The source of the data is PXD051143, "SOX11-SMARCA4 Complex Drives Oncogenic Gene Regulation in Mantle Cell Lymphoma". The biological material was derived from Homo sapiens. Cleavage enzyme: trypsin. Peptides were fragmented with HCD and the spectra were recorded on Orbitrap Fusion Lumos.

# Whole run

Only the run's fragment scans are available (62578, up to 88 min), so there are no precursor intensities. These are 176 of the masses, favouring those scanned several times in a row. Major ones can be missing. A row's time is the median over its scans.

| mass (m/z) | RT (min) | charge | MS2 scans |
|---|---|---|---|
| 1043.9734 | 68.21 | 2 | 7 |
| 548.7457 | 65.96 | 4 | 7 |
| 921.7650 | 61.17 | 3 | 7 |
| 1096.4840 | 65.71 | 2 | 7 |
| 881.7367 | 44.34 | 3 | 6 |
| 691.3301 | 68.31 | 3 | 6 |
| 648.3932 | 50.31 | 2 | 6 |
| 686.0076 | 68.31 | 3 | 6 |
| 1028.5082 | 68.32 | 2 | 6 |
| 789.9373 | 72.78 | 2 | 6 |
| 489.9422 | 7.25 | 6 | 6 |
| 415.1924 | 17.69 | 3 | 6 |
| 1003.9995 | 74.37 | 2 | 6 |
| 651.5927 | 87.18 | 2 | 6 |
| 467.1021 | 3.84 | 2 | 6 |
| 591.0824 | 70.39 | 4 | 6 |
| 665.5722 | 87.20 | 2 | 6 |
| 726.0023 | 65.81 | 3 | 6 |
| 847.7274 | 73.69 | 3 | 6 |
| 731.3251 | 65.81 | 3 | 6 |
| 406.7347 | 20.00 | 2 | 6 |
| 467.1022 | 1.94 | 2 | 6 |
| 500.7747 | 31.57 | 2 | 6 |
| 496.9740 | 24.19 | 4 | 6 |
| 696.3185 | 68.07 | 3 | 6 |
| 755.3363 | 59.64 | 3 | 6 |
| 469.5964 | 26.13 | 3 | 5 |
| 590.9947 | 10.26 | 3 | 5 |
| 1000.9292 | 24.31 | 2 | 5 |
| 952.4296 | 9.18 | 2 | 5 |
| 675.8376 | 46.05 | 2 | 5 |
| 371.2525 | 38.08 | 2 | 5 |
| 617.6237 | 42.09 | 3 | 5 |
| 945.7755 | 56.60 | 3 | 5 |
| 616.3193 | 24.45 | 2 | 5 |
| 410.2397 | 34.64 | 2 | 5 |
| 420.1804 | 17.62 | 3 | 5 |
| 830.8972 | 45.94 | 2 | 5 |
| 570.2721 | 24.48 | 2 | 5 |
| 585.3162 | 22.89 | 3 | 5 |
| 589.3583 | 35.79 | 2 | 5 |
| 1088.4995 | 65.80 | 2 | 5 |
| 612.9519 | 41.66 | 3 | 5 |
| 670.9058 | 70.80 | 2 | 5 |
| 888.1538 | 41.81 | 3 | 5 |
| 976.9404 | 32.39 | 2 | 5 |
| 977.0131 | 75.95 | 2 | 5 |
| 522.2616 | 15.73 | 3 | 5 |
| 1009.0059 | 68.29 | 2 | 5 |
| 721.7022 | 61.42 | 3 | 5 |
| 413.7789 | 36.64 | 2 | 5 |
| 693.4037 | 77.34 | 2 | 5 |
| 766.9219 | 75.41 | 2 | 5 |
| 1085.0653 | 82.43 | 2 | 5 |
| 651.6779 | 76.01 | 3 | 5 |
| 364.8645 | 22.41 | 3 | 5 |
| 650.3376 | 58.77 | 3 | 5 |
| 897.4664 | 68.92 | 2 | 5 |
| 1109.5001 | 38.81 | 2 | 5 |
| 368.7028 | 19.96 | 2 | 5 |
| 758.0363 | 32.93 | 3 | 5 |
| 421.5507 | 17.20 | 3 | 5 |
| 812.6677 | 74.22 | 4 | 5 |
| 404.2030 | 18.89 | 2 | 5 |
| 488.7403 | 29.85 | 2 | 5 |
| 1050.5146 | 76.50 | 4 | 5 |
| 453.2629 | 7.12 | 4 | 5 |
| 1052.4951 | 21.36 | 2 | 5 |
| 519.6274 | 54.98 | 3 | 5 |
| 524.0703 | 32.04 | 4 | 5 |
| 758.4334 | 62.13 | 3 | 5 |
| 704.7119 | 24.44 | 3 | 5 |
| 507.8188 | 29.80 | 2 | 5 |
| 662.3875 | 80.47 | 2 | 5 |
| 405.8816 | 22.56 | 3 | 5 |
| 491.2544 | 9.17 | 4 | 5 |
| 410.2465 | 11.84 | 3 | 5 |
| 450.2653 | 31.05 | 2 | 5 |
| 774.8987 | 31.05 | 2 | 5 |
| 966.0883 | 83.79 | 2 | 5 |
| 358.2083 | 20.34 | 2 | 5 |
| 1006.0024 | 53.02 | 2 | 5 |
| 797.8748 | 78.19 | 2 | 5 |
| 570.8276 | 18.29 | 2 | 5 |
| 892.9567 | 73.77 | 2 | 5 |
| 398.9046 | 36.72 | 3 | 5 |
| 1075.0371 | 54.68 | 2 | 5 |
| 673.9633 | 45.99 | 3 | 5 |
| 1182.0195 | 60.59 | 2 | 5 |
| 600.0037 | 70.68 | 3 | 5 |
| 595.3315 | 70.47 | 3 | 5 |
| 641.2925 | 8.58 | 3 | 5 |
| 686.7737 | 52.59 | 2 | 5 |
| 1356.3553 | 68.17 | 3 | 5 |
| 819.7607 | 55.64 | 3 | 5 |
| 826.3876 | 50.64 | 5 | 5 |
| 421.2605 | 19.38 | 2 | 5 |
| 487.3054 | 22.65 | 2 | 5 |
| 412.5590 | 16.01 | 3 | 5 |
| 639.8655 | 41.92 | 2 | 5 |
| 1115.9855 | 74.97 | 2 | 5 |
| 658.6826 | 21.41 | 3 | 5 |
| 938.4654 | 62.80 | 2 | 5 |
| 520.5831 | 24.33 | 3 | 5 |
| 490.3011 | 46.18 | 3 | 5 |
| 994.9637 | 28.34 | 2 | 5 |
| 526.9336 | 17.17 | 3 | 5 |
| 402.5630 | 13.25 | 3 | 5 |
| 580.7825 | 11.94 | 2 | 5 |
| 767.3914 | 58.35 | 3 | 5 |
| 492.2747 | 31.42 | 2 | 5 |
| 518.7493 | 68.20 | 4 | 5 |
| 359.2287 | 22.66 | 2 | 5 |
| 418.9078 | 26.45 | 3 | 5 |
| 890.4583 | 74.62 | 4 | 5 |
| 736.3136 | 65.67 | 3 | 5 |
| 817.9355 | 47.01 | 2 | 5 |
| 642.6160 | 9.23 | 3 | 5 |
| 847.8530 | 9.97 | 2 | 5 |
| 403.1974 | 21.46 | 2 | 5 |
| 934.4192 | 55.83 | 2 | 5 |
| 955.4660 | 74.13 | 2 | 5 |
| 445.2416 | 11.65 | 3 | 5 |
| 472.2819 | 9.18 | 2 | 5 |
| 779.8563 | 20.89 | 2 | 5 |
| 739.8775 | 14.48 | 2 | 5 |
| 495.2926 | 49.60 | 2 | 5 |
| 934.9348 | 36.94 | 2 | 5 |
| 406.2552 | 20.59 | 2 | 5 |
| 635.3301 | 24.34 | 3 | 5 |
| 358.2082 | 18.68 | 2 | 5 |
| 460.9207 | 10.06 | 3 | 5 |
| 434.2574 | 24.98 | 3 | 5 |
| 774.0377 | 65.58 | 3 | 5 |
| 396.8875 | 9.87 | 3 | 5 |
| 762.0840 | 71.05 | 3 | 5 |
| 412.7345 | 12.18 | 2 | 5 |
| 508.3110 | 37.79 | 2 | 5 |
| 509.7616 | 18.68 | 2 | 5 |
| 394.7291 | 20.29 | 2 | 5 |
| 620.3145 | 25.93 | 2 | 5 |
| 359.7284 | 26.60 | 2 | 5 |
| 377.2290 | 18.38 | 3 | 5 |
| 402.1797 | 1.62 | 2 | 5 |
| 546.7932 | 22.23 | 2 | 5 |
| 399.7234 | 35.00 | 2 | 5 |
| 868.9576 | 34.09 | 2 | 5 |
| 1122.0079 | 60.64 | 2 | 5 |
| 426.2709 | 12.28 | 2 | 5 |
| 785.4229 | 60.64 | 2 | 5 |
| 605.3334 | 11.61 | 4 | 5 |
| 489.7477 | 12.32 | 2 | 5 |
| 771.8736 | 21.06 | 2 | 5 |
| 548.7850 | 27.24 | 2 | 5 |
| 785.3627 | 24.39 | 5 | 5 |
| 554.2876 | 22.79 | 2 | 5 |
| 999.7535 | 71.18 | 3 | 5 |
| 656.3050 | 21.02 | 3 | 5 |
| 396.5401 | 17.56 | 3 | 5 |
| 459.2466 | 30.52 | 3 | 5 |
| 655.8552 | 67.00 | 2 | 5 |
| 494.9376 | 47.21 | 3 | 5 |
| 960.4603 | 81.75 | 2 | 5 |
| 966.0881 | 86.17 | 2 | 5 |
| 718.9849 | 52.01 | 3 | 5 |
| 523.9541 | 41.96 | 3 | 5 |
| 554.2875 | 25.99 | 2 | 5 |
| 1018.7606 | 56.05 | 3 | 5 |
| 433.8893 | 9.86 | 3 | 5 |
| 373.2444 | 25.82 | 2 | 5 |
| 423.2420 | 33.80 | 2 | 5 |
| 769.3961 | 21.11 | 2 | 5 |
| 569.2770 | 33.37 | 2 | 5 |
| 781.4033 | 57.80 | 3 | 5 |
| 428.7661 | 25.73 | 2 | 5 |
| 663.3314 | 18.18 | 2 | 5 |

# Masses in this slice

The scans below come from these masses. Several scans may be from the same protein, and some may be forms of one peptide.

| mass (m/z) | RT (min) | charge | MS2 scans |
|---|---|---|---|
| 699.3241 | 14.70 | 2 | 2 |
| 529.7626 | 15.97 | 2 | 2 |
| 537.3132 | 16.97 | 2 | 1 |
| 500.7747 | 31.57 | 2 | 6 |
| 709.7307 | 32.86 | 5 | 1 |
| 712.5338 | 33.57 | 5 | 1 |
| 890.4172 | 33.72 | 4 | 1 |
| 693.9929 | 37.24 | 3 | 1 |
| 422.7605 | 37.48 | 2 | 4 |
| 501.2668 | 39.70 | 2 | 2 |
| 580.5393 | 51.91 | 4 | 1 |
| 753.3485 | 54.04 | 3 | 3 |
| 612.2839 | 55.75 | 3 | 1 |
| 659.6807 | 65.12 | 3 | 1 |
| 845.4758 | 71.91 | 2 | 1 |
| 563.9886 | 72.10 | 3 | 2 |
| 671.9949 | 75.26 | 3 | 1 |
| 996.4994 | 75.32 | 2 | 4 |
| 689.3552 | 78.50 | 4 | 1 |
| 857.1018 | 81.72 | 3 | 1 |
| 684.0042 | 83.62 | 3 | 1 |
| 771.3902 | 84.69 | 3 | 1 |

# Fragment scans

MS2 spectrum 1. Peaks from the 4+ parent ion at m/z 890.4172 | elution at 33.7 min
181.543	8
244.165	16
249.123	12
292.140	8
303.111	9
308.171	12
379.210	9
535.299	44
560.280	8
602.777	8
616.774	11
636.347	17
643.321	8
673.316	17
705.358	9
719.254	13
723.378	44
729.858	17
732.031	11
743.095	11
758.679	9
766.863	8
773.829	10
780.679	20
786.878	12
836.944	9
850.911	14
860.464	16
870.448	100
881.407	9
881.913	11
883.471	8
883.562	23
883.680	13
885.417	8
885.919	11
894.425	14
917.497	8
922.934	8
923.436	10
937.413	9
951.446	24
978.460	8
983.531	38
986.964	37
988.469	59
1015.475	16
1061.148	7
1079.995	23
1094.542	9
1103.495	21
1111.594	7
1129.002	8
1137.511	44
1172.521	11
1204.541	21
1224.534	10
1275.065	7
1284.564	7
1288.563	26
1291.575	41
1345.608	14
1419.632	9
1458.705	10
Leading candidate: LGHAGGNQSDASHLLNQSGGAGEDC[Propionamide]QIFSTPGHPK - 90%
Ions assigned: 244.165 y2, 292.140 int PGH, 303.111 int C[Propionamide]Q, 308.171 b3, 379.210 b4, 535.299 y5, 616.774 b13(2+), 636.347 y6, 643.321 y11(2+), 673.316 b14(2+), 723.378 y7, 729.858 b15(2+), 758.679 b24(3+), 786.878 b16(2+), 850.911 b17(2+), 870.448 y8, 885.417 b18-H2O(2+), 885.919 prec-H2O(4+), 894.425 b18(2+), 922.934 b19(2+), 923.436 b19(2+) iso1, 937.413 b10, 951.446 b20(2+), 978.460 b21-NH3(2+), 983.531 y9, 986.964 b21(2+), 1015.475 b22(2+), 1079.995 b23(2+), 1111.594 y10, 1129.002 b24-NH3(2+), 1137.511 b24(2+), 1224.534 b25(2+), 1288.563 b26(2+), 1458.705 b15

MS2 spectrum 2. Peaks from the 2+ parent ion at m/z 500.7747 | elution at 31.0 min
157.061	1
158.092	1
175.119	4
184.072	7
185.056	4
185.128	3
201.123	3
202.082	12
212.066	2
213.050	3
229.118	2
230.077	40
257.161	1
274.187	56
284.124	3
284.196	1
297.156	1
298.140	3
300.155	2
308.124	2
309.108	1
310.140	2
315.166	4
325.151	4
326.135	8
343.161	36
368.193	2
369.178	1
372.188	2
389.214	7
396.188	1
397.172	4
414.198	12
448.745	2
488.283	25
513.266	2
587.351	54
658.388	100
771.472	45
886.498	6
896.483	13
Leading candidate: NDLAVVDVR - 99%
Ions assigned: 158.092 y1-NH3, 175.119 y1, 185.128 int LA, 201.123 int DL-CO, 202.082 a2, 212.066 b2-H2O, 213.050 b2-NH3, 229.118 int DL, 230.077 b2, 257.161 y2-NH3, 274.187 y2, 284.196 int LAV, 300.155 int DLA, 315.166 a3, 325.151 b3-H2O, 326.135 b3-NH3, 343.161 b3, 372.188 y3-NH3, 389.214 y3, 396.188 b4-H2O, 397.172 b4-NH3, 414.198 b4, 488.283 y4, 513.266 b5, 587.351 y5, 658.388 y6, 771.472 y7, 886.498 y8

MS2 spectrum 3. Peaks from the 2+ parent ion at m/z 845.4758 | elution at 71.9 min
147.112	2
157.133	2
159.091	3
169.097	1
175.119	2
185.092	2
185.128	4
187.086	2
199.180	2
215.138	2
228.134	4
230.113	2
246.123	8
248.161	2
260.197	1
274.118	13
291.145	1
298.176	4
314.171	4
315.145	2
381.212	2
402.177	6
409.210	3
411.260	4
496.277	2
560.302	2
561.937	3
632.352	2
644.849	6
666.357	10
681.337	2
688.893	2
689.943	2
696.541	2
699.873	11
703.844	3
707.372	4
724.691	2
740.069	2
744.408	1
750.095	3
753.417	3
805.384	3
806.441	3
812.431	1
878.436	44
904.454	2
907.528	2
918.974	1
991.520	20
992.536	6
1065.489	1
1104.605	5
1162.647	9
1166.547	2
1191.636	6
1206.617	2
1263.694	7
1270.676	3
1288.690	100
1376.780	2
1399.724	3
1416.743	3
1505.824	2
Leading candidate: ALELTGLK[Carboxymethyl]VFGNEIK - 40%
Ions assigned: 147.112 y1, 157.133 a2, 185.128 b2, 260.197 y2, 314.171 b3, 560.302 y5, 632.352 y11(2+), 688.893 y12(2+), 707.372 y6, 744.408 y13-H2O(2+), 753.417 y13(2+), 806.441 y7, 992.536 y8, 1162.647 y10, 1263.694 y11, 1376.780 y12, 1505.824 y13

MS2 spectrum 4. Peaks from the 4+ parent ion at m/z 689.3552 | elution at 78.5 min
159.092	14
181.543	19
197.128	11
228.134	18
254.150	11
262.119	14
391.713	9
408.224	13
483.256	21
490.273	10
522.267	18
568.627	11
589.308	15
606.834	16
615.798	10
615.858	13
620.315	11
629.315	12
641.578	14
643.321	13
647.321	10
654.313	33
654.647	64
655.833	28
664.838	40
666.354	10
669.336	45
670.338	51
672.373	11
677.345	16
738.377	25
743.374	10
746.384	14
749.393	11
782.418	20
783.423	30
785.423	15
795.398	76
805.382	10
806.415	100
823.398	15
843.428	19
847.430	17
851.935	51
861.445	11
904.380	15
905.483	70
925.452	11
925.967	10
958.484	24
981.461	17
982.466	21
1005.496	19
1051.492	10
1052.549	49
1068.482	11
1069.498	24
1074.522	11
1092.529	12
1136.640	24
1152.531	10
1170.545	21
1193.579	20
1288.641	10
Leading candidate: K[Carboxymethyl]QKVEGTEPTTAFNLFVGNLNFNK - 20%; else KQK[Carboxymethyl]VEGTEPTTAFNLFVGNLNFNK - 15%
The peaks do not settle the modification site.
Ions assigned (top candidate): 228.134 int NL, 262.119 int FN, 408.224 y3, 522.267 y4, 620.315 b11-H2O(2+), 629.315 b11(2+), 655.833 b12-H2O(2+), 664.838 b12(2+), 738.377 b13(2+), 749.393 y6, 795.398 b14(2+), 806.415 y7, 843.428 b15-NH3(2+), 851.935 b15(2+), 905.483 y8, 958.484 b8, 1005.496 y18-NH3(2+), 1052.549 y9

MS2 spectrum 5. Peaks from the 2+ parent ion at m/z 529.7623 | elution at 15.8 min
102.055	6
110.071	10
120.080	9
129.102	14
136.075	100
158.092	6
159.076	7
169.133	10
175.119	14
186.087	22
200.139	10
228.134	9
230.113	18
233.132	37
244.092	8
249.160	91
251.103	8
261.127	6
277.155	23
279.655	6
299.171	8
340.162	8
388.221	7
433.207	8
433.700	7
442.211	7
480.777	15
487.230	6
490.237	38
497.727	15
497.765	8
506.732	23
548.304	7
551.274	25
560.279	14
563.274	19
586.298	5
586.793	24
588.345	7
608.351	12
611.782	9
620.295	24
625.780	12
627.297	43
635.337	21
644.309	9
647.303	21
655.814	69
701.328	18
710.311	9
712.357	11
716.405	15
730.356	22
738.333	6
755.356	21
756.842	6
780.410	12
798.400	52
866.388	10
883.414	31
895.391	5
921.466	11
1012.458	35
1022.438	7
Leading candidate: M[Oxidation]IYSSSNLK - 90%
Ions assigned: 129.102 y1-H2O, 136.075 immonium Y, 233.132 a2, 261.127 b2, 497.765 prec-CH4SO(2+), 548.304 y5, 635.337 y6, 798.400 y7, 895.391 b8-NH3
Likely interfering peptide: YLANIEQQHGNSGR (3+, m/z 529.59): 175.119 y1, 277.155 b2, 490.237 y5, 627.297 y6, 755.356 y7, 883.414 y8, 1012.458 y9

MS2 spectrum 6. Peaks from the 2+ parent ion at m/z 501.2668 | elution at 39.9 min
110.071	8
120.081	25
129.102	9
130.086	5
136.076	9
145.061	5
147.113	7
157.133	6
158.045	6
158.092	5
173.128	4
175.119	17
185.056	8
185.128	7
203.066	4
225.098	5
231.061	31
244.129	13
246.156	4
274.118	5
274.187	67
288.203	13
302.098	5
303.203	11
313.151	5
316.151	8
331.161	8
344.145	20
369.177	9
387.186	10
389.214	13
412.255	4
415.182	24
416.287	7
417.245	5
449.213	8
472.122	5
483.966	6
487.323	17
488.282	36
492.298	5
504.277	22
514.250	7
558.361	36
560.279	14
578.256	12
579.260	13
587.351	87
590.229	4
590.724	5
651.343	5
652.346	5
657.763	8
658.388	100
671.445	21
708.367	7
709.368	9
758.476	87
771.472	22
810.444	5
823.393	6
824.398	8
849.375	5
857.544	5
Against scan 2, this peptide measures about 0.98 Da heavier. Shared peaks include that scan's y1, y2, y3, y4, y5, y6 and y7. Moved by the same mass: that scan's b2 to 231.061, b3 to 344.145, b4 to 415.182, b5 to 514.250.
Leading candidate: N[Deamidated]DLAVVDVR - 98%
Ions assigned: 157.133 int LA-CO, 158.092 y1-NH3, 175.119 y1, 185.128 int LA, 203.066 a2, 231.061 b2, 274.187 y2, 316.151 a3, 344.145 b3, 387.186 a4, 389.214 y3, 415.182 b4, 488.282 y4, 514.250 b5, 587.351 y5, 658.388 y6, 771.472 y7

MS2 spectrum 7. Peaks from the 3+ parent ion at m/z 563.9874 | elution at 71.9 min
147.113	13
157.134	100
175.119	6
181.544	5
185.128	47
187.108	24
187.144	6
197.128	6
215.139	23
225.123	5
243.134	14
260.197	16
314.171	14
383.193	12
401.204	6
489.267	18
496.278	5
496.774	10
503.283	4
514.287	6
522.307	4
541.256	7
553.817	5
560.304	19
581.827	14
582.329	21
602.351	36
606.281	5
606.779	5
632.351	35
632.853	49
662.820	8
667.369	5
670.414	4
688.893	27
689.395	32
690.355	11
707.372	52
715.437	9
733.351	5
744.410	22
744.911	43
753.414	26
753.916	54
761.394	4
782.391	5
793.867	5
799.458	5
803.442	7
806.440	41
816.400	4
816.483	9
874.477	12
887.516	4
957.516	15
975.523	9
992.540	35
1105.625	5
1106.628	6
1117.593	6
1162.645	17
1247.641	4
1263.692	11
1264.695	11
Leading candidate: ALELTGLK[Carboxymethyl]VFGNEIK - 75%
Ions assigned: 147.113 y1, 157.134 a2, 185.128 b2, 187.144 int LT-CO, 197.128 int LT-H2O, 215.139 int LT, 225.123 int LE-H2O, 243.134 int LE, 260.197 y2, 314.171 b3, 401.204 int ELTG, 496.774 y8(2+), 503.283 y4, 560.304 y5, 581.827 y10(2+), 582.329 y10(2+) iso1, 632.351 y11(2+), 632.853 y11(2+) iso1, 688.893 y12(2+), 689.395 y12(2+) iso1, 707.372 y6, 744.410 y13-H2O(2+), 753.414 y13(2+), 806.440 y7, 975.523 y8-NH3, 992.540 y8, 1105.625 y9, 1106.628 y9 iso1, 1162.645 y10, 1263.692 y11, 1264.695 y11 iso1

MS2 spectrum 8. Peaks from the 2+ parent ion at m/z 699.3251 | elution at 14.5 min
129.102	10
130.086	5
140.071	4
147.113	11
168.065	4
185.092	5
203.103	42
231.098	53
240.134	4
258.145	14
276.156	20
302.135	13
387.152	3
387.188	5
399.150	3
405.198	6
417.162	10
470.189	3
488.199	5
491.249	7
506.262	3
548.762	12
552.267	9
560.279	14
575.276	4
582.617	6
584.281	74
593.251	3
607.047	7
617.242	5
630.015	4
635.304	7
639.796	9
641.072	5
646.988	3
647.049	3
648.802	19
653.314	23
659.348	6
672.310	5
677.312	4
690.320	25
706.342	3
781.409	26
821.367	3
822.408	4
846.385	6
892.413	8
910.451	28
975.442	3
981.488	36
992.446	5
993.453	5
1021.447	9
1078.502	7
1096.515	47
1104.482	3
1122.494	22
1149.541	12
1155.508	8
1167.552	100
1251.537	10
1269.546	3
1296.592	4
Leading candidate: TEADAEKTFEEK - 99%
Ions assigned: 129.102 y1-H2O, 130.086 y1-NH3, 147.113 y1, 203.103 a2, 231.098 b2, 258.145 y2-H2O, 276.156 y2, 302.135 b3, 387.152 int EADA, 387.188 y3-H2O, 399.150 b4-H2O, 405.198 y3, 417.162 b4, 470.189 b5-H2O, 488.199 b5, 491.249 y8(2+), 506.262 int EKTF, 548.762 y9(2+), 552.267 y4, 575.276 y10-H2O(2+), 584.281 y10(2+), 617.242 b6, 635.304 y5-H2O, 639.796 y11-H2O(2+), 648.802 y11(2+), 653.314 y5, 690.320 prec-H2O(2+), 781.409 y6, 846.385 b8, 910.451 y7, 975.442 b9-H2O, 981.488 y8, 993.453 b9, 1078.502 y9-H2O, 1096.515 y9, 1104.482 b10-H2O, 1122.494 b10, 1149.541 y10-H2O, 1167.552 y10, 1251.537 b11, 1296.592 y11

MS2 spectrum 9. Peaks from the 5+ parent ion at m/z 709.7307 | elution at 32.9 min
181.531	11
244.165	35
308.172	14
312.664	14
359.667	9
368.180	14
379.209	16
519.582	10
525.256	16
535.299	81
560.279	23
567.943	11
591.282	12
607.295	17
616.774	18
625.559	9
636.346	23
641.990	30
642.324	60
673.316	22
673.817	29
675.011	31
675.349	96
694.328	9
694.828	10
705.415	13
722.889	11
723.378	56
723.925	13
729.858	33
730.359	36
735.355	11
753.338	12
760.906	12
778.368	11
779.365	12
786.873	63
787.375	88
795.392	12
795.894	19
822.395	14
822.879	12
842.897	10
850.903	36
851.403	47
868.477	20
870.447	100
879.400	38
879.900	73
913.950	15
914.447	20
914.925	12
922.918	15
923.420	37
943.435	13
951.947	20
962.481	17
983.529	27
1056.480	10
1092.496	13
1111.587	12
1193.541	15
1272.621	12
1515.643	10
Against scan 1, this peptide measures about 14.02 Da lighter. Shared peaks include that scan's b17(2+), y2, y5, y6, y7, y8, y9 and y10.
Leading candidate: LGHAGGNQSDASHLLNQSGGAGEDC[Carbamidomethyl]QIFSTPGHPK - 99%
Ions assigned: 244.165 y2, 308.172 b3, 359.667 b8-NH3(2+), 368.180 b8(2+), 379.209 b4, 535.299 y5, 607.295 b7, 616.774 b13(2+), 636.346 y6, 673.316 b14(2+), 673.817 b14(2+) iso1, 723.378 y7, 729.858 b15(2+), 730.359 b15(2+) iso1, 735.355 b8, 778.368 b16-NH3(2+), 786.873 b16(2+), 787.375 b16(2+) iso1, 850.903 b17(2+), 851.403 b17(2+) iso1, 870.447 y8, 879.400 y17(2+), 879.900 y17(2+) iso1, 983.529 y9, 1111.587 y10

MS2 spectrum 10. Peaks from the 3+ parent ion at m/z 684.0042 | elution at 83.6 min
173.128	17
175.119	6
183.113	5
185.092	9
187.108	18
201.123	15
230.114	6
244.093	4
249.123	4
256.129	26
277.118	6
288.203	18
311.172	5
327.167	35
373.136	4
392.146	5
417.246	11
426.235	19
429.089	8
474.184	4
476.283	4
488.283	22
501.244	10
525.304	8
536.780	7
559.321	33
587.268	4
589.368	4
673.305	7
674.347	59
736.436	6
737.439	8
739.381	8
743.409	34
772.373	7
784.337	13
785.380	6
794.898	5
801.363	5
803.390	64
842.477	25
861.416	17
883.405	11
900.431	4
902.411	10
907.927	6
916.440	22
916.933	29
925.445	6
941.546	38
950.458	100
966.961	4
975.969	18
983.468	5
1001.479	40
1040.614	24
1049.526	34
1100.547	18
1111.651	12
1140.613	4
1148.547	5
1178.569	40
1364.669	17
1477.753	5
Leading candidate: VTQDELK[Carboxymethyl]EVFEDAAEIR - 75%
Ions assigned: 173.128 a2, 175.119 y1, 183.113 b2-H2O, 201.123 b2, 230.114 int TQ, 244.093 int QD, 249.123 int FE-CO, 277.118 int FE, 288.203 y2, 311.172 b3-H2O, 373.136 int QDE, 392.146 int FED, 417.246 y3, 474.184 int TQDE, 488.283 y4, 501.244 b8(2+), 559.321 y5, 674.347 y6, 739.381 y12(2+), 785.380 y7-H2O, 794.898 y13-H2O(2+), 803.390 y7, 861.416 y14(2+), 916.440 y15-H2O(2+), 916.933 y15-NH3(2+), 925.445 y15(2+), 950.458 y8, 966.961 y16-H2O(2+), 975.969 y16(2+), 983.468 b8-H2O, 1001.479 b8, 1049.526 y9, 1100.547 b9, 1178.569 y10, 1364.669 y11, 1477.753 y12

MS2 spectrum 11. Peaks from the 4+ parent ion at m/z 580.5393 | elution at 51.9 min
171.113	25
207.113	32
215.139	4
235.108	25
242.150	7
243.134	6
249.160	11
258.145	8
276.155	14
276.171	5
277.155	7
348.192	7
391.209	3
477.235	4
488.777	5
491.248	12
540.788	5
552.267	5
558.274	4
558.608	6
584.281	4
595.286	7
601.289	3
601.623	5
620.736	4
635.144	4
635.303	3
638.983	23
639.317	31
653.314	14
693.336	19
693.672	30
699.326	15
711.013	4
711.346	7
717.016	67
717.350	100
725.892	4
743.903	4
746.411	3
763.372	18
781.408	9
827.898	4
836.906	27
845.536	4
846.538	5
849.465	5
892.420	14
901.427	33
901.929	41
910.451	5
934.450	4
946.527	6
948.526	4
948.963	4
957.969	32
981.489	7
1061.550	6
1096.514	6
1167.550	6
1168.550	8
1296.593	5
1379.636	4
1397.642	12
Against scan 8, the neutral mass is about 921.49 Da heavier. The peaks in common include that scan's y6, y7, y8, y8(2+), y9, y10, y10(2+) and y11.
Leading candidate: GIAYIEFKTEADAEKTFEEK - 99%
Ions assigned: 171.113 b2, 207.113 int AY-CO, 215.139 int IE-CO, 235.108 int AY, 242.150 b3, 243.134 int IE, 249.160 int YI-CO, 258.145 y2-H2O, 276.155 y2, 276.171 int FK, 277.155 int YI, 348.192 int IAY, 391.209 y6(2+), 477.235 int AYIE, 491.248 y8(2+), 552.267 y4, 558.274 y14(3+), 558.608 y14(3+) iso1, 584.281 y10(2+), 601.289 y15(3+), 601.623 y15(3+) iso1, 635.303 y5-H2O, 638.983 b17(3+), 639.317 b17(3+) iso1, 653.314 y5, 693.336 y17(3+), 693.672 y17(3+) iso1, 699.326 y12(2+), 717.016 y18(3+), 717.350 y18(3+) iso1, 763.372 y13(2+), 781.408 y6, 827.898 y14-H2O(2+), 836.906 y14(2+), 892.420 y15-H2O(2+), 901.427 y15(2+), 901.929 y15(2+) iso1, 910.451 y7, 948.963 b17-H2O(2+), 957.969 b17(2+), 981.489 y8, 1096.514 y9, 1167.550 y10, 1168.550 y10 iso1, 1296.593 y11, 1379.636 y12-H2O, 1397.642 y12

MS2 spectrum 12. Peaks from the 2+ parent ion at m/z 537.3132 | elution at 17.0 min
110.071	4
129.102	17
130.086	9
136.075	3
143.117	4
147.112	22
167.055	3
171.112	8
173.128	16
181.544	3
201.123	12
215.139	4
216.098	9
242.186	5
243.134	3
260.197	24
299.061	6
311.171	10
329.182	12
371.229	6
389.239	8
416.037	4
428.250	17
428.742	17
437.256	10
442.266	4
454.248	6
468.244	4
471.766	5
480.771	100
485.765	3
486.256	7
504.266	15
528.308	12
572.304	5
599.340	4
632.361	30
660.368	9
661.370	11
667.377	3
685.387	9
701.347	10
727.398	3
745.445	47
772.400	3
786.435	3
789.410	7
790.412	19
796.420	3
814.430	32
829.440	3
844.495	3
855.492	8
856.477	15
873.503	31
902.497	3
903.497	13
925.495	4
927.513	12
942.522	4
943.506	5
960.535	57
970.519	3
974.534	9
Leading candidate: ISQLKDELK - 99%
Ions assigned: 129.102 y1-H2O, 130.086 y1-NH3, 147.112 y1, 173.128 a2, 201.123 b2, 215.139 int EL-CO, 216.098 int SQ, 242.186 y2-H2O, 243.134 int EL, 260.197 y2, 311.171 b3-H2O, 329.182 b3, 371.229 y3-H2O, 389.239 y3, 428.250 y7-H2O(2+), 428.742 y7-NH3(2+), 437.256 y7(2+), 442.266 b4, 471.766 y8-H2O(2+), 480.771 y8(2+), 486.256 y4-H2O, 504.266 y4, 528.308 prec-H2O(2+), 632.361 y5, 667.377 b6-H2O, 685.387 b6, 745.445 y6, 786.435 a7, 796.420 b7-H2O, 814.430 b7, 855.492 y7-H2O, 856.477 y7-NH3, 873.503 y7, 927.513 b8, 942.522 y8-H2O, 943.506 y8-NH3, 960.535 y8

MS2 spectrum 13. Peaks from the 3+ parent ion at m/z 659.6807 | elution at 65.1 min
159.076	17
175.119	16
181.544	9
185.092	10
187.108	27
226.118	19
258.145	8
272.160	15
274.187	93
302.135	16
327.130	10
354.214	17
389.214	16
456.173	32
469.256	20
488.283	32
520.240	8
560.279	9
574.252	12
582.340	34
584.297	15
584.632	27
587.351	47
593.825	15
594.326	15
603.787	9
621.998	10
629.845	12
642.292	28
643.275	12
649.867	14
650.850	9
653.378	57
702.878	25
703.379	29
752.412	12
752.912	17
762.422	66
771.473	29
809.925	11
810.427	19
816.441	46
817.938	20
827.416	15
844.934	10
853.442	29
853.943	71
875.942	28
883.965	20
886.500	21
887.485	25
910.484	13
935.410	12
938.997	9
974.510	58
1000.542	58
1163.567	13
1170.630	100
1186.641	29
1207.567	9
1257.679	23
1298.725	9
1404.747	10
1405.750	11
Compared with scan 2, this peptide measures about 976.49 Da heavier. Shared peaks include that scan's y1, y2, y3, y4, y5, y7 and y8.
Leading candidate: TGISDVFAK[Carboxymethyl]NDLAVVDVR - 75%
Ions assigned: 159.076 b2, 175.119 y1, 258.145 int GIS, 272.160 b3, 274.187 y2, 302.135 int SDV, 389.214 y3, 488.283 y4, 587.351 y5, 593.825 y10(2+), 594.326 y10(2+) iso1, 603.787 b11(2+), 702.878 y12(2+), 703.379 y12(2+) iso1, 752.412 y13(2+), 752.912 y13(2+) iso1, 771.473 y7, 809.925 y14(2+), 810.427 y14(2+) iso1, 844.934 y15-NH3(2+), 853.442 y15(2+), 886.500 y8, 1000.542 y9, 1186.641 y10, 1257.679 y11, 1404.747 y12, 1405.750 y12 iso1

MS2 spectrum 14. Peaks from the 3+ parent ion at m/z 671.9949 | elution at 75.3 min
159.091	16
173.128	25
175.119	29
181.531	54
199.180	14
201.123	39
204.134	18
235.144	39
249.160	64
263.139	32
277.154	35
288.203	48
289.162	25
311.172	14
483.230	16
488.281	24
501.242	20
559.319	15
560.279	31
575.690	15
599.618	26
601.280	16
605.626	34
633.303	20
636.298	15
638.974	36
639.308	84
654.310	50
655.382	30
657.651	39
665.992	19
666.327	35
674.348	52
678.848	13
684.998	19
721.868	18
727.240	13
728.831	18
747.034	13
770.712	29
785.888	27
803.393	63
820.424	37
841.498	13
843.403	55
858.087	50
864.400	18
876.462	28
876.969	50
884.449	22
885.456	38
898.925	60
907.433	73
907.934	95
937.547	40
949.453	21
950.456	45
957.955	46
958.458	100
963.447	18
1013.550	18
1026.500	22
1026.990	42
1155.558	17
Leading candidate: VTQDELKEVFEDAAEIR plus a sodium ion in place of a proton (+21.982 Da), site not determined - 90%
Ions assigned: 173.128 a2, 175.119 y1, 201.123 b2, 288.203 y2, 311.172 b3-H2O, 483.230 b8(2+), 488.281 y4, 559.319 y5, 638.974 y16(3+), 665.992 prec-H2O(3+), 666.327 prec-H2O(3+) iso1, 674.348 y6, 785.888 y13(2+), 803.393 y7, 843.403 y14(2+), 898.925 y15-NH3(2+), 907.433 y15(2+), 907.934 y15(2+) iso1, 950.456 y8, 957.955 y16(2+), 958.458 y16(2+) iso1

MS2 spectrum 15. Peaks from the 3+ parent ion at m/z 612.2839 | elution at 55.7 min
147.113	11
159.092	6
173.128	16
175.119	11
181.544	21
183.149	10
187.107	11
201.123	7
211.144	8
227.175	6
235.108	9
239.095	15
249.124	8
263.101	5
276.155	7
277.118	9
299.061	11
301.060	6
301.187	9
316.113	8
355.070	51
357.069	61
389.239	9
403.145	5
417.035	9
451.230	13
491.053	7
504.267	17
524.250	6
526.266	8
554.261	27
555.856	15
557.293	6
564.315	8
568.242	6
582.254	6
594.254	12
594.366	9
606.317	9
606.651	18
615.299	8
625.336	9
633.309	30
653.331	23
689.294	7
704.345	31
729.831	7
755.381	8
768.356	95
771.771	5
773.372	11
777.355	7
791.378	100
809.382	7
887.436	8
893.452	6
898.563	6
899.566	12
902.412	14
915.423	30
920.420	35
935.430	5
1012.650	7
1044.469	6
Leading candidate: K[Carboxymethyl]FGYVDFESAEDLEK - 75%
Ions assigned: 147.113 y1, 235.108 int DF-CO, 249.124 int FE-CO, 263.101 int DF, 276.155 y2, 277.118 int FE, 316.113 int AED, 389.239 y3, 403.145 int SAED, 504.267 y4, 526.266 a4, 554.261 b4, 615.299 y5-H2O, 625.336 a5, 633.309 y5, 653.331 b5, 704.345 y6, 768.356 b6, 773.372 y7-H2O, 791.378 y7, 887.436 a7, 902.412 y8-H2O, 915.423 b7, 920.420 y8, 1044.469 b8

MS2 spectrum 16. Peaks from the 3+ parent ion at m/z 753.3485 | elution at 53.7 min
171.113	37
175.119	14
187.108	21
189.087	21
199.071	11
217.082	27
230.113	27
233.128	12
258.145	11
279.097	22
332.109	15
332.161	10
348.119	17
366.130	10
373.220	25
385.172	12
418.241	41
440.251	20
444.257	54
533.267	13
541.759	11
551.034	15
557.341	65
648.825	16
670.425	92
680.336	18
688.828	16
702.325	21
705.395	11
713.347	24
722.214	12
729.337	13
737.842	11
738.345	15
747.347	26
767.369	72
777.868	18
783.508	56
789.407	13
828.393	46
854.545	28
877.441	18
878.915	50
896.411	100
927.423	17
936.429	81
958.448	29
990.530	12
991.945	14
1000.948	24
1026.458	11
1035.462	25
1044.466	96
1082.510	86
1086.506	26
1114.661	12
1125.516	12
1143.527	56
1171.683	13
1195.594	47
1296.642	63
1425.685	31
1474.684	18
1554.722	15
Leading candidate: GLSEDTTEETLK[Carboxymethyl]ESFDGSVR - 75%
Ions assigned: 171.113 b2, 175.119 y1, 187.108 int SV, 189.087 int SE-CO, 199.071 int SE-H2O, 217.082 int SE, 258.145 b3, 332.109 int SED, 332.161 y6-NH3(2+), 418.241 y4, 533.267 y5, 541.759 y9(2+), 648.825 y11(2+), 680.336 y6, 713.347 y12(2+), 747.347 prec-H2O(3+), 767.369 y7, 777.868 y13(2+), 828.393 y14(2+), 878.915 y15(2+), 896.411 y8, 927.423 y16-H2O(2+), 936.429 y16(2+), 991.945 y17-H2O(2+), 1000.948 y17(2+), 1035.462 y18-H2O(2+), 1044.466 y18(2+), 1082.510 y9, 1195.594 y10, 1296.642 y11, 1425.685 y12, 1554.722 y13

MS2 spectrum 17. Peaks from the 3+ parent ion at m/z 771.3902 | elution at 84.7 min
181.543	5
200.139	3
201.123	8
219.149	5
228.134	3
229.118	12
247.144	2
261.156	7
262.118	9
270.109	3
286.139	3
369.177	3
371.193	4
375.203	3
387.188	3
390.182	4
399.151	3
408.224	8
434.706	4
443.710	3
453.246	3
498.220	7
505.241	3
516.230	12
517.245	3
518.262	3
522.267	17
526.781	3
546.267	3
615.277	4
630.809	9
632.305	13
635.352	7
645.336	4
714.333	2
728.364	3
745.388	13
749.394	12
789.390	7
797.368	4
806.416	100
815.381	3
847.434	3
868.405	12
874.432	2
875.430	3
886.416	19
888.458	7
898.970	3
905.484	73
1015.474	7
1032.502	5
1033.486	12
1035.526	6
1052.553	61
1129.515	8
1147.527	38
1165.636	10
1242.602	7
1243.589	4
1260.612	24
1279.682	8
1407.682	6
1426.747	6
Leading candidate: VEGTEPTTAFNLFVGNLNFNK - 99%
Ions assigned: 200.139 int NL-CO, 201.123 a2, 219.149 int FV-CO, 228.134 int NL, 229.118 b2, 247.144 int FV, 261.156 y2, 262.118 int FN, 286.139 b3, 369.177 b4-H2O, 371.193 int PTTA, 375.203 y6(2+), 387.188 b4, 408.224 y3, 453.246 y8(2+), 498.220 b5-H2O, 505.241 y4-NH3, 516.230 b5, 518.262 y9-NH3(2+), 522.267 y4, 526.781 y9(2+), 632.305 int PTTAFN, 635.352 y5, 714.333 b7, 749.394 y6, 789.390 y7-NH3, 797.368 b8-H2O, 806.416 y7, 815.381 b8, 868.405 b9-H2O, 886.416 b9, 888.458 y8-NH3, 898.970 y16(2+), 905.484 y8, 1015.474 b10-H2O, 1033.486 b10, 1035.526 y9-NH3, 1052.553 y9, 1129.515 b11-H2O, 1147.527 b11, 1165.636 y10, 1242.602 b12-H2O, 1243.589 b12-NH3, 1260.612 b12, 1279.682 y11, 1407.682 b13, 1426.747 y12

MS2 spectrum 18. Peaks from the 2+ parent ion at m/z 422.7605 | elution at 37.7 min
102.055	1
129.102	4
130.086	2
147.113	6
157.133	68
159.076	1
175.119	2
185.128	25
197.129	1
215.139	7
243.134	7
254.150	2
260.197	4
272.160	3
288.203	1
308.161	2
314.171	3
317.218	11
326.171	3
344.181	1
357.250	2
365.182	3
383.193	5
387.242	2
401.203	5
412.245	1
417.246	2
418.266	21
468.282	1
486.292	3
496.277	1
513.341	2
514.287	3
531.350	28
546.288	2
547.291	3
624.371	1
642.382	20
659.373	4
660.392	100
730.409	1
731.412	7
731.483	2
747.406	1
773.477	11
Leading candidate: ALELTGLK - 99%
Ions assigned: 102.055 immonium E, 129.102 y1-H2O, 130.086 y1-NH3, 147.113 y1, 157.133 a2, 159.076 int TG, 185.128 b2, 197.129 int LT-H2O, 215.139 int LT, 243.134 int LE, 254.150 int LTG-H2O, 260.197 y2, 272.160 int LTG, 314.171 b3, 317.218 y3, 326.171 int ELT-H2O, 344.181 int ELT, 387.242 y7(2+), 401.203 int ELTG, 418.266 y4, 513.341 y5-H2O, 531.350 y5, 642.382 y6-H2O, 660.392 y6, 773.477 y7

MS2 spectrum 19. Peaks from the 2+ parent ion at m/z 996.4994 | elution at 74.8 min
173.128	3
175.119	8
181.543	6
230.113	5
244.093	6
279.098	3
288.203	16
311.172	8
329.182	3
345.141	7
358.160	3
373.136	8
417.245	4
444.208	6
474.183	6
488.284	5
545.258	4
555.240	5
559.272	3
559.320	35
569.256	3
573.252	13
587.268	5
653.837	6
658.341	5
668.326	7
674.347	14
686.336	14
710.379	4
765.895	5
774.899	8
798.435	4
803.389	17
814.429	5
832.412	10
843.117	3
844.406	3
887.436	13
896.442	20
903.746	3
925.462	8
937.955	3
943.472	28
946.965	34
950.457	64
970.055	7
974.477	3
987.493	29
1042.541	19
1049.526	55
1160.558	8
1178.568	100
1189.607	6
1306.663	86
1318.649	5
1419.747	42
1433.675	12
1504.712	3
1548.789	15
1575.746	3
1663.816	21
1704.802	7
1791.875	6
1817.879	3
Against scan 14, this peptide measures about 21.98 Da lighter. Recurring here: scan 14's y1, y2, y4, y5, y6, y7 and y8. Moved by the same mass, divided by the ion's charge: that scan's y13(2+) to 774.899, y14(2+) to 832.412, y15(2+) to 896.442, y16(2+) to 946.965.
Leading candidate: VTQDELKEVFEDAAEIR - 99%
Ions assigned: 173.128 a2, 175.119 y1, 230.113 int TQ, 244.093 int QD, 288.203 y2, 311.172 b3-H2O, 329.182 b3, 345.141 int TQD, 358.160 int DEL, 373.136 int QDE, 417.245 y3, 444.208 b4, 474.183 int TQDE, 488.284 y4, 545.258 a5, 555.240 b5-H2O, 559.320 y5, 573.252 b5, 653.837 y11(2+), 658.341 a6, 668.326 b6-H2O, 674.347 y6, 686.336 b6, 710.379 y12(2+), 765.895 y13-H2O(2+), 774.899 y13(2+), 803.389 y7, 814.429 b7, 832.412 y14(2+), 887.436 y15-H2O(2+), 896.442 y15(2+), 925.462 b8-H2O, 937.955 y16-H2O(2+), 943.472 b8, 946.965 y16(2+), 950.457 y8, 987.493 prec-H2O(2+), 1042.541 b9, 1049.526 y9, 1160.558 y10-H2O, 1178.568 y10, 1189.607 b10, 1306.663 y11, 1318.649 b11, 1419.747 y12, 1433.675 b12, 1504.712 b13, 1548.789 y13, 1575.746 b14, 1663.816 y14, 1704.802 b15, 1791.875 y15, 1817.879 b16

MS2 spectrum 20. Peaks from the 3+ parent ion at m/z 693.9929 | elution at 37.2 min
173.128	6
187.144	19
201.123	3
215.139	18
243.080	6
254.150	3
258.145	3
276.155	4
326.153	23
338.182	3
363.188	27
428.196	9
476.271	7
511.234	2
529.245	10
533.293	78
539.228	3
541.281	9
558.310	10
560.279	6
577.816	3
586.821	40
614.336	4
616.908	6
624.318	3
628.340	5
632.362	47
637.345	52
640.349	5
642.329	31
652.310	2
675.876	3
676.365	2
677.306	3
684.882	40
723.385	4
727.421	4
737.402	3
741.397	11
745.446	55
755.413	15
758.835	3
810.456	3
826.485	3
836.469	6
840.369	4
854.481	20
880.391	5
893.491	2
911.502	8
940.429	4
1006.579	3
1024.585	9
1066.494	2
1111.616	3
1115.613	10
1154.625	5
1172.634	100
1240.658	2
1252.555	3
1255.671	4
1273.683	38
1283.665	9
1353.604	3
Leading candidate: SISLYYTGEK[Carboxymethyl]GQNQDYR - 40%
Ions assigned: 173.128 a2, 201.123 b2, 338.182 y2, 677.306 y11(2+), 758.835 y12(2+), 840.369 y13(2+), 880.391 y7, 940.429 y15(2+), 1066.494 y8, 1252.555 y10, 1353.604 y11

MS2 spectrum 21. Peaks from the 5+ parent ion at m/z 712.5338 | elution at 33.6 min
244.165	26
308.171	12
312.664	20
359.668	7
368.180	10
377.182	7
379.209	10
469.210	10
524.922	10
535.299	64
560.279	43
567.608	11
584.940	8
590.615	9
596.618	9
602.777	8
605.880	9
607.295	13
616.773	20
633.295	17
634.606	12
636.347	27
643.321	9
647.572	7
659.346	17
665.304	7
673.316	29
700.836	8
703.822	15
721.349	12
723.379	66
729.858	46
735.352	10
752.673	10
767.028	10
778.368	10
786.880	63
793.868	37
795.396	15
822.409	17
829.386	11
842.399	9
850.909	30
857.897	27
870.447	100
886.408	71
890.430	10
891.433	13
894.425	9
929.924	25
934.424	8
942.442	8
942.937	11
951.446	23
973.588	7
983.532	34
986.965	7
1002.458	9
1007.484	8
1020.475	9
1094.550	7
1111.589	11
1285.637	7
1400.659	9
Same neutral mass as scan 1, in a different charge state and at about the same time. Shared peaks include scan 1's y2, y5, y6, y7, y8, y9, y10 and y11(2+).
Leading candidate: LGHAGGNQSDASHLLNQSGGAGEDC[Propionamide]QIFSTPGHPK - 90%
Ions assigned: 244.165 y2, 308.171 b3, 359.668 b8-NH3(2+), 368.180 b8(2+), 379.209 b4, 469.210 b10(2+), 524.922 b16(3+), 535.299 y5, 567.608 b17(3+), 596.618 b18(3+), 607.295 b7, 616.773 b13(2+), 636.347 y6, 643.321 y11(2+), 673.316 b14(2+), 700.836 y12(2+), 721.349 b15-NH3(2+), 723.379 y7, 729.858 b15(2+), 735.352 b8, 778.368 b16-NH3(2+), 786.880 b16(2+), 793.868 y14(2+), 829.386 y15(2+), 842.399 b17-NH3(2+), 850.909 b17(2+), 857.897 y16(2+), 870.447 y8, 886.408 y17(2+), 894.425 b18(2+), 929.924 y18(2+), 942.442 b20-H2O(2+), 942.937 b20-NH3(2+), 951.446 b20(2+), 983.532 y9, 986.965 b21(2+), 1111.589 y10, 1285.637 y11, 1400.659 y12

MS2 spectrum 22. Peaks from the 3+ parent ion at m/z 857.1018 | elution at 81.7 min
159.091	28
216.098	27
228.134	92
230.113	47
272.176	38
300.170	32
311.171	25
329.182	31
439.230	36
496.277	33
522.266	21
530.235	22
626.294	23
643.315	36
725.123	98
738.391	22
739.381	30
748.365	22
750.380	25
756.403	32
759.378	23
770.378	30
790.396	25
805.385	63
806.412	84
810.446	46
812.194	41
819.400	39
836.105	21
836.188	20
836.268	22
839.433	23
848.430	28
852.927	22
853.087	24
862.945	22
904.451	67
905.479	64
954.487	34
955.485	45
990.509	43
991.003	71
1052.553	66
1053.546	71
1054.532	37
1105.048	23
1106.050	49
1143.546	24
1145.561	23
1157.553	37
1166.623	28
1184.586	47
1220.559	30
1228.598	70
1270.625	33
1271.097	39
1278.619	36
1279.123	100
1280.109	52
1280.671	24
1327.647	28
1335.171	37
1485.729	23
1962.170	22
Leading candidate: QKVEGTEPTTAFN[Deamidated]LFVGNLNFNK - 30%; else Q[Deamidated]KVEGTEPTTAFNLFVGNLNFNK - 10%
The peaks do not settle the modification site.
Ions assigned (top candidate): 522.266 y4, 750.380 b14-H2O(2+), 759.378 b14(2+), 806.412 y7, 905.479 y8, 1052.553 y9, 1280.671 y11

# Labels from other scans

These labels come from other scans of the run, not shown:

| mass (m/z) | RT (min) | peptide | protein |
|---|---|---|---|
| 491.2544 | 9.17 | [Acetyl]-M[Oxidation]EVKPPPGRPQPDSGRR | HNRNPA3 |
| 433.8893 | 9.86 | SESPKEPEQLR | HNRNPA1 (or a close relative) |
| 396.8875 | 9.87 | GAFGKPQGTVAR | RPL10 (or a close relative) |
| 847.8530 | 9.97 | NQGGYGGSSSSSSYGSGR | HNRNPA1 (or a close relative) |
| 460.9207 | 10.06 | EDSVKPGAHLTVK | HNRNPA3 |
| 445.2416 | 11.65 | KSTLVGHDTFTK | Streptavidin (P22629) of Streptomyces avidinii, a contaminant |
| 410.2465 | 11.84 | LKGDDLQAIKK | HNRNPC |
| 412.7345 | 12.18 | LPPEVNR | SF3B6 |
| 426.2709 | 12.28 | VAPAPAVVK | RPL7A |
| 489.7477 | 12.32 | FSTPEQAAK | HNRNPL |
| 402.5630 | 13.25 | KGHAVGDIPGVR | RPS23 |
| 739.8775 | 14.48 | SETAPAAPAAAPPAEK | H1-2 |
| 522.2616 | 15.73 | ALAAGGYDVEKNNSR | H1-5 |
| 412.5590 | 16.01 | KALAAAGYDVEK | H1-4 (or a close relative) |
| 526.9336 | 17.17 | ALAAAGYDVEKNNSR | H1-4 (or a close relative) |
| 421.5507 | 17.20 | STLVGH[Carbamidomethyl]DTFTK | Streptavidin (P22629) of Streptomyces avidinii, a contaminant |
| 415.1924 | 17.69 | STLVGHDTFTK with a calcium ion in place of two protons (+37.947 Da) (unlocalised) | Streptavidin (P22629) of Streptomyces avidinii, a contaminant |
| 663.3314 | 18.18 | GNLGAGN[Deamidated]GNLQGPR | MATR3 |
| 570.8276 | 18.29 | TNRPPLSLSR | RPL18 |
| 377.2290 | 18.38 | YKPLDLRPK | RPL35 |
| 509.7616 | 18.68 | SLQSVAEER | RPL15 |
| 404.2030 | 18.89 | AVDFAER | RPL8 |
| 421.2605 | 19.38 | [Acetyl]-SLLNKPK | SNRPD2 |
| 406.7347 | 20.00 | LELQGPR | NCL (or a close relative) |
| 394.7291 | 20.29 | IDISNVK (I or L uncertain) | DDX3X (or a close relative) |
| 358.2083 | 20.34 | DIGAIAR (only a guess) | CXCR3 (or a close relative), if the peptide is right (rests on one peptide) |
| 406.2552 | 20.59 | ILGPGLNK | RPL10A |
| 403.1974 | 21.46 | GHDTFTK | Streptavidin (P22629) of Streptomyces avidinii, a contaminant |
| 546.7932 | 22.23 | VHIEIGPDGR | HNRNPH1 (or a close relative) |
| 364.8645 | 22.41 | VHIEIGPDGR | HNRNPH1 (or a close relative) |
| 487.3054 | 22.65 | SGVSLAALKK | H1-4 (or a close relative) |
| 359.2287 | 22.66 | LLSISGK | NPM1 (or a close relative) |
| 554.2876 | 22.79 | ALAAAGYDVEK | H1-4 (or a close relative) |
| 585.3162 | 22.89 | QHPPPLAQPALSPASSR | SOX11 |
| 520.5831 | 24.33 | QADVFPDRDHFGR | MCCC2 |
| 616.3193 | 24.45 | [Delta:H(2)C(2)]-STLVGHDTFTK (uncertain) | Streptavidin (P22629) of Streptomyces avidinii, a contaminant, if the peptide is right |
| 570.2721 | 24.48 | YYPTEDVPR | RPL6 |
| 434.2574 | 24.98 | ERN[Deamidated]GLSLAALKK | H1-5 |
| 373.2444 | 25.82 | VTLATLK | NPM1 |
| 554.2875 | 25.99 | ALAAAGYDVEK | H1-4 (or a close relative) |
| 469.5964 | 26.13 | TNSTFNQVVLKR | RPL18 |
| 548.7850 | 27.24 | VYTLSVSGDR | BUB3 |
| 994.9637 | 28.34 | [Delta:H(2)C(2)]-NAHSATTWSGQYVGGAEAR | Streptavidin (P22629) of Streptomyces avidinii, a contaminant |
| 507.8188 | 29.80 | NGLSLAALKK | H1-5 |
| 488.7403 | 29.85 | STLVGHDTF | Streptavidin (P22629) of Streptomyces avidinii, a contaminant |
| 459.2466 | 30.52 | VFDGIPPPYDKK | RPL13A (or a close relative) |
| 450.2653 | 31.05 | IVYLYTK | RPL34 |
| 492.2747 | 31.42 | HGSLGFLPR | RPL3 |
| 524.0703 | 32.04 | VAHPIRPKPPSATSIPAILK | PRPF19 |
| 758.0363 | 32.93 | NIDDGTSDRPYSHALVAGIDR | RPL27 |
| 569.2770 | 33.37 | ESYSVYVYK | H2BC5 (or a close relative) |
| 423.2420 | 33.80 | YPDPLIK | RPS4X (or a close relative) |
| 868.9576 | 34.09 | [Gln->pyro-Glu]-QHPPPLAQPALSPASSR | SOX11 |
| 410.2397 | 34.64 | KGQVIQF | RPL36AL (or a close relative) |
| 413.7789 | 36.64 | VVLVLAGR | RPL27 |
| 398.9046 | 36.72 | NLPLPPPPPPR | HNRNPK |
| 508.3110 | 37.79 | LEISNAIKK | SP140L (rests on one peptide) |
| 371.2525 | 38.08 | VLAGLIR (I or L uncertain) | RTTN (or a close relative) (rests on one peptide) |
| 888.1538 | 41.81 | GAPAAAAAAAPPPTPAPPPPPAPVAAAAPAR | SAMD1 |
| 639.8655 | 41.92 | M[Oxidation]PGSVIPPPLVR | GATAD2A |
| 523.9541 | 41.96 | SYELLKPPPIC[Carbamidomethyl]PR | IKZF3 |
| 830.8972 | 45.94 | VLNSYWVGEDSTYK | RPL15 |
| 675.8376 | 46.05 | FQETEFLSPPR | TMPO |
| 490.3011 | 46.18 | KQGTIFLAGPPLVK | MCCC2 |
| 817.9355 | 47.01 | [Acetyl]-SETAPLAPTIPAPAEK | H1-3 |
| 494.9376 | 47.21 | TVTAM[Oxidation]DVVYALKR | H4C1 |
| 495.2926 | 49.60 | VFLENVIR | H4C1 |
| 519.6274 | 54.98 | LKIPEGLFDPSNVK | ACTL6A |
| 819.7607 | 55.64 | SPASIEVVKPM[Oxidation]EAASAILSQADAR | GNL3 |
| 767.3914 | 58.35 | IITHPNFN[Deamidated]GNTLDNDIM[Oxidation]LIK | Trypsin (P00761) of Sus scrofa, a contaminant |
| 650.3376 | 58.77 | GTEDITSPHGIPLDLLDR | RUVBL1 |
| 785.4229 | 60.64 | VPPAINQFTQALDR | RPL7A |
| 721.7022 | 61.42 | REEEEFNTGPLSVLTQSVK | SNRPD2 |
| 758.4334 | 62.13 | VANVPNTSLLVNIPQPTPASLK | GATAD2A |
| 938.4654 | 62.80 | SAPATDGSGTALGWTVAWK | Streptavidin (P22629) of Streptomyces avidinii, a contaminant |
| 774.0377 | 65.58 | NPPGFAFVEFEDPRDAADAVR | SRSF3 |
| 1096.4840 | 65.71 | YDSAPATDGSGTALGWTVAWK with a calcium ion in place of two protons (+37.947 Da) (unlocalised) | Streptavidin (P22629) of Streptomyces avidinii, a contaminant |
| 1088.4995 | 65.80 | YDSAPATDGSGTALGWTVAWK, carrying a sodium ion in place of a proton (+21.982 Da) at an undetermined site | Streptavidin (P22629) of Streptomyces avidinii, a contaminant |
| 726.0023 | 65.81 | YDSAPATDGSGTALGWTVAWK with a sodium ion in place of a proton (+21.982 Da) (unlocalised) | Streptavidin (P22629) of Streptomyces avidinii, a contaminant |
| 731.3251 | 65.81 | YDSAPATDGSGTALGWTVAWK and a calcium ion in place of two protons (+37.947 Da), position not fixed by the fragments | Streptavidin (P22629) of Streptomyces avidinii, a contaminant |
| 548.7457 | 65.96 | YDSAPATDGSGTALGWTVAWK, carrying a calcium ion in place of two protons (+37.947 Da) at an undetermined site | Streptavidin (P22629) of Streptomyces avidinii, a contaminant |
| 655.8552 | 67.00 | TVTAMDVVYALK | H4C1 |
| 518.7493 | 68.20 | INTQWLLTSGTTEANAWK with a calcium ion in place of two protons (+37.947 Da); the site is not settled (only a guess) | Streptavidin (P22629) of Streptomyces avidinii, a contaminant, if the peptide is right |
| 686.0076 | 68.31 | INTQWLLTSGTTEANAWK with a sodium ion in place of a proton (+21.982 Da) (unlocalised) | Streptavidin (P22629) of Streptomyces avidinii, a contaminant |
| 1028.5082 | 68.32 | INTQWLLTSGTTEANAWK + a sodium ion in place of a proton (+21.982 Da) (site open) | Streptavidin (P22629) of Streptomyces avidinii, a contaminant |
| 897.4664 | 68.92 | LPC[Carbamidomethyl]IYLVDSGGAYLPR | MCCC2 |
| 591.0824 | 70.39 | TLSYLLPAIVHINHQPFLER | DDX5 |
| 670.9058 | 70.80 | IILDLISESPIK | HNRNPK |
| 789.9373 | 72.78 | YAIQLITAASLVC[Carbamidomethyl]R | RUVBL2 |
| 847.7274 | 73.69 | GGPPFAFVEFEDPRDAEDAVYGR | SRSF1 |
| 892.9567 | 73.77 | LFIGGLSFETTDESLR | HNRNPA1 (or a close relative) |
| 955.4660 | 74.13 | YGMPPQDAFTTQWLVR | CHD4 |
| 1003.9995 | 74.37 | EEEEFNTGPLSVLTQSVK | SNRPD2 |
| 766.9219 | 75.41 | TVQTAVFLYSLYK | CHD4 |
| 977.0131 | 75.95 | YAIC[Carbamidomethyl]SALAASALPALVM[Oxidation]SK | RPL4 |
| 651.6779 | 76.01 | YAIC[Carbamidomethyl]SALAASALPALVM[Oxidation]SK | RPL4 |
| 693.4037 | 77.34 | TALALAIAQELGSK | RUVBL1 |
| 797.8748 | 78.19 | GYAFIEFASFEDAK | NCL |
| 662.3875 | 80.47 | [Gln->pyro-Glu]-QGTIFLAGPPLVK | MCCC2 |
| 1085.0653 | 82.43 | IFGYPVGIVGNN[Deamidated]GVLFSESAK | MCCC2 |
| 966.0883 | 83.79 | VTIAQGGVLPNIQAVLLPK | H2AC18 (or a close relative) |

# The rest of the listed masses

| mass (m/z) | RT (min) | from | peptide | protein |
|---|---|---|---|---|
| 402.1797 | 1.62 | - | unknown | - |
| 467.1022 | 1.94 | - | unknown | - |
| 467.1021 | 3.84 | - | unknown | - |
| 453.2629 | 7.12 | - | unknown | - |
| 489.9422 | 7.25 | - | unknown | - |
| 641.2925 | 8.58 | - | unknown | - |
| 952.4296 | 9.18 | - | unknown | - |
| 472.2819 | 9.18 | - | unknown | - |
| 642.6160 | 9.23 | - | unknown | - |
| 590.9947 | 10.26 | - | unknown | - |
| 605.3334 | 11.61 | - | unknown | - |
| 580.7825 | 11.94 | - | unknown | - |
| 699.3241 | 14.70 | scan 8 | TEADAEKTFEEK | NCL |
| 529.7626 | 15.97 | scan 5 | M[Oxidation]IYSSSNLK | RBM27 |
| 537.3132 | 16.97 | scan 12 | ISQLKDELK | RBM27 |
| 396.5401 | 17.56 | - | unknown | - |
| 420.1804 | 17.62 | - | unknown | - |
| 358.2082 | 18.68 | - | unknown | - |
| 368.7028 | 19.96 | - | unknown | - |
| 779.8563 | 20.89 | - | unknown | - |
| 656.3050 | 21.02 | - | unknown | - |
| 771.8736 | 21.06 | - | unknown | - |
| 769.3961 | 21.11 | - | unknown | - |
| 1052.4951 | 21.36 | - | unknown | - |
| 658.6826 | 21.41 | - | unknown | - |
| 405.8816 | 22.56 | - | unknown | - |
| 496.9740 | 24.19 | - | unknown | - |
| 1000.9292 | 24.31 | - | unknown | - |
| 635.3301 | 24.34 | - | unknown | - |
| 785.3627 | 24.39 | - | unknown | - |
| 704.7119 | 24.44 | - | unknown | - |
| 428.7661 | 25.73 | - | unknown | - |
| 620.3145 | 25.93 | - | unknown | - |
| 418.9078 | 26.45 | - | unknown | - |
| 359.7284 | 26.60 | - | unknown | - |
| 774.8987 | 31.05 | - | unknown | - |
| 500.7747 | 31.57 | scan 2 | NDLAVVDVR | NCL |
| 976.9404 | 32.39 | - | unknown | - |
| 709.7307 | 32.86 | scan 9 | LGHAGGNQSDASHLLNQSGGAGEDC[Carbamidomethyl]QIFSTPGHPK | RBM27 |
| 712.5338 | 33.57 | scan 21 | LGHAGGNQSDASHLLNQSGGAGEDC[Propionamide]QIFSTPGHPK | RBM27 |
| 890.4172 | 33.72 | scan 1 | LGHAGGNQSDASHLLNQSGGAGEDC[Propionamide]QIFSTPGHPK | RBM27 |
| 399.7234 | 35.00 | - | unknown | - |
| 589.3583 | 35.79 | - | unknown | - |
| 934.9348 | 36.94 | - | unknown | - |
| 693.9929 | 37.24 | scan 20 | SISLYYTGEK[Carboxymethyl]GQNQDYR (only a guess) | NCL, if the peptide is right |
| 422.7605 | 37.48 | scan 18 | ALELTGLK | NCL |
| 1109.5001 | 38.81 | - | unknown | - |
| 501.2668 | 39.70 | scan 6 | N[Deamidated]DLAVVDVR | NCL |
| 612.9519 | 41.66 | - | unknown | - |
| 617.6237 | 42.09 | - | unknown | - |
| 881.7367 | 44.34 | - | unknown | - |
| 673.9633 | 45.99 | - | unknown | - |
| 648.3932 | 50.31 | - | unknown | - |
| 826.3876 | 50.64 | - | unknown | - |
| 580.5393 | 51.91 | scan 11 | GIAYIEFKTEADAEKTFEEK | NCL |
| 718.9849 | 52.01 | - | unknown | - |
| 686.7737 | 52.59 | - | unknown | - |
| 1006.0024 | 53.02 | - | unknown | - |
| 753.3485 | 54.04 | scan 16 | GLSEDTTEETLK[Carboxymethyl]ESFDGSVR (uncertain) | NCL, if the peptide is right |
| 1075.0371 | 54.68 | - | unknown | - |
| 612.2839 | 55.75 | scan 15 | K[Carboxymethyl]FGYVDFESAEDLEK (uncertain) | NCL, if the peptide is right |
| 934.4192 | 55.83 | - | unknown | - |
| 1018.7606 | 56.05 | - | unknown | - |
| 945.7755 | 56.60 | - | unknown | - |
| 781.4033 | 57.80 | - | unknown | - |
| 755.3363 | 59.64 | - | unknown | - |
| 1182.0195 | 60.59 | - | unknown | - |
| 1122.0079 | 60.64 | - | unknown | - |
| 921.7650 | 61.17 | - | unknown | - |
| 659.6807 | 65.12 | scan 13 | TGISDVFAK[Carboxymethyl]NDLAVVDVR (uncertain) | NCL, if the peptide is right |
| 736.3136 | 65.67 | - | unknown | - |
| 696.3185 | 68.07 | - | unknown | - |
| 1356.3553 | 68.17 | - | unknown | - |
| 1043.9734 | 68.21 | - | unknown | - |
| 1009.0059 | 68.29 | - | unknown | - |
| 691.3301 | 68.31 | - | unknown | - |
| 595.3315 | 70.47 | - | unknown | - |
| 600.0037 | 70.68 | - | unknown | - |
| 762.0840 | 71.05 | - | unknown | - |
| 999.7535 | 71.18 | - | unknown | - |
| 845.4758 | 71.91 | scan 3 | ALELTGLK[Carboxymethyl]VFGNEIK (only a guess) | NCL, if the peptide is right |
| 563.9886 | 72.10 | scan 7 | ALELTGLK[Carboxymethyl]VFGNEIK (uncertain) | NCL, if the peptide is right |
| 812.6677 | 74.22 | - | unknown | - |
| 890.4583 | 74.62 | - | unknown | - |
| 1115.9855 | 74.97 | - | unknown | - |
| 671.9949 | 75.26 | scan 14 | VTQDELKEVFEDAAEIR plus a sodium ion in place of a proton (+21.982 Da), site not determined | NCL |
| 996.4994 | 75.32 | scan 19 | VTQDELKEVFEDAAEIR | NCL |
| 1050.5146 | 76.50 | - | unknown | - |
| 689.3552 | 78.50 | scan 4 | K[Carboxymethyl]QKVEGTEPTTAFNLFVGNLNFNK (only a guess) | NCL, if the peptide is right |
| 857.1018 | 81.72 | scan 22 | QKVEGTEPTTAFN[Deamidated]LFVGNLNFNK (only a guess) | NCL, if the peptide is right |
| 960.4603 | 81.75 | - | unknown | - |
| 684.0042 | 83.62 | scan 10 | VTQDELK[Carboxymethyl]EVFEDAAEIR (uncertain) | NCL, if the peptide is right |
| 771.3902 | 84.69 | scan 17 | VEGTEPTTAFNLFVGNLNFNK | NCL |
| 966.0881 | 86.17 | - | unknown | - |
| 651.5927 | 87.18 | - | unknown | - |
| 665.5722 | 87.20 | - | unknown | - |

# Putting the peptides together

- Scans 1, 5, 9, 12 and 21: 3 peptides of RNA-binding protein 27 (RBM27, Q9P2N5). These scans cover residues 752-795 and 873-881 of its 1060 residues.
- Scans 2, 6, 8, 11, 14, 17, 18 and 19: 6 peptides of Nucleolin (NCL, P19338). These scans cover residues 298-318, 334-342, 363-370, 404-420 and 430-449 of its 710 residues. Scans 3, 4, 7, 10, 13, 15, 16, 20 and 22 may belong here too.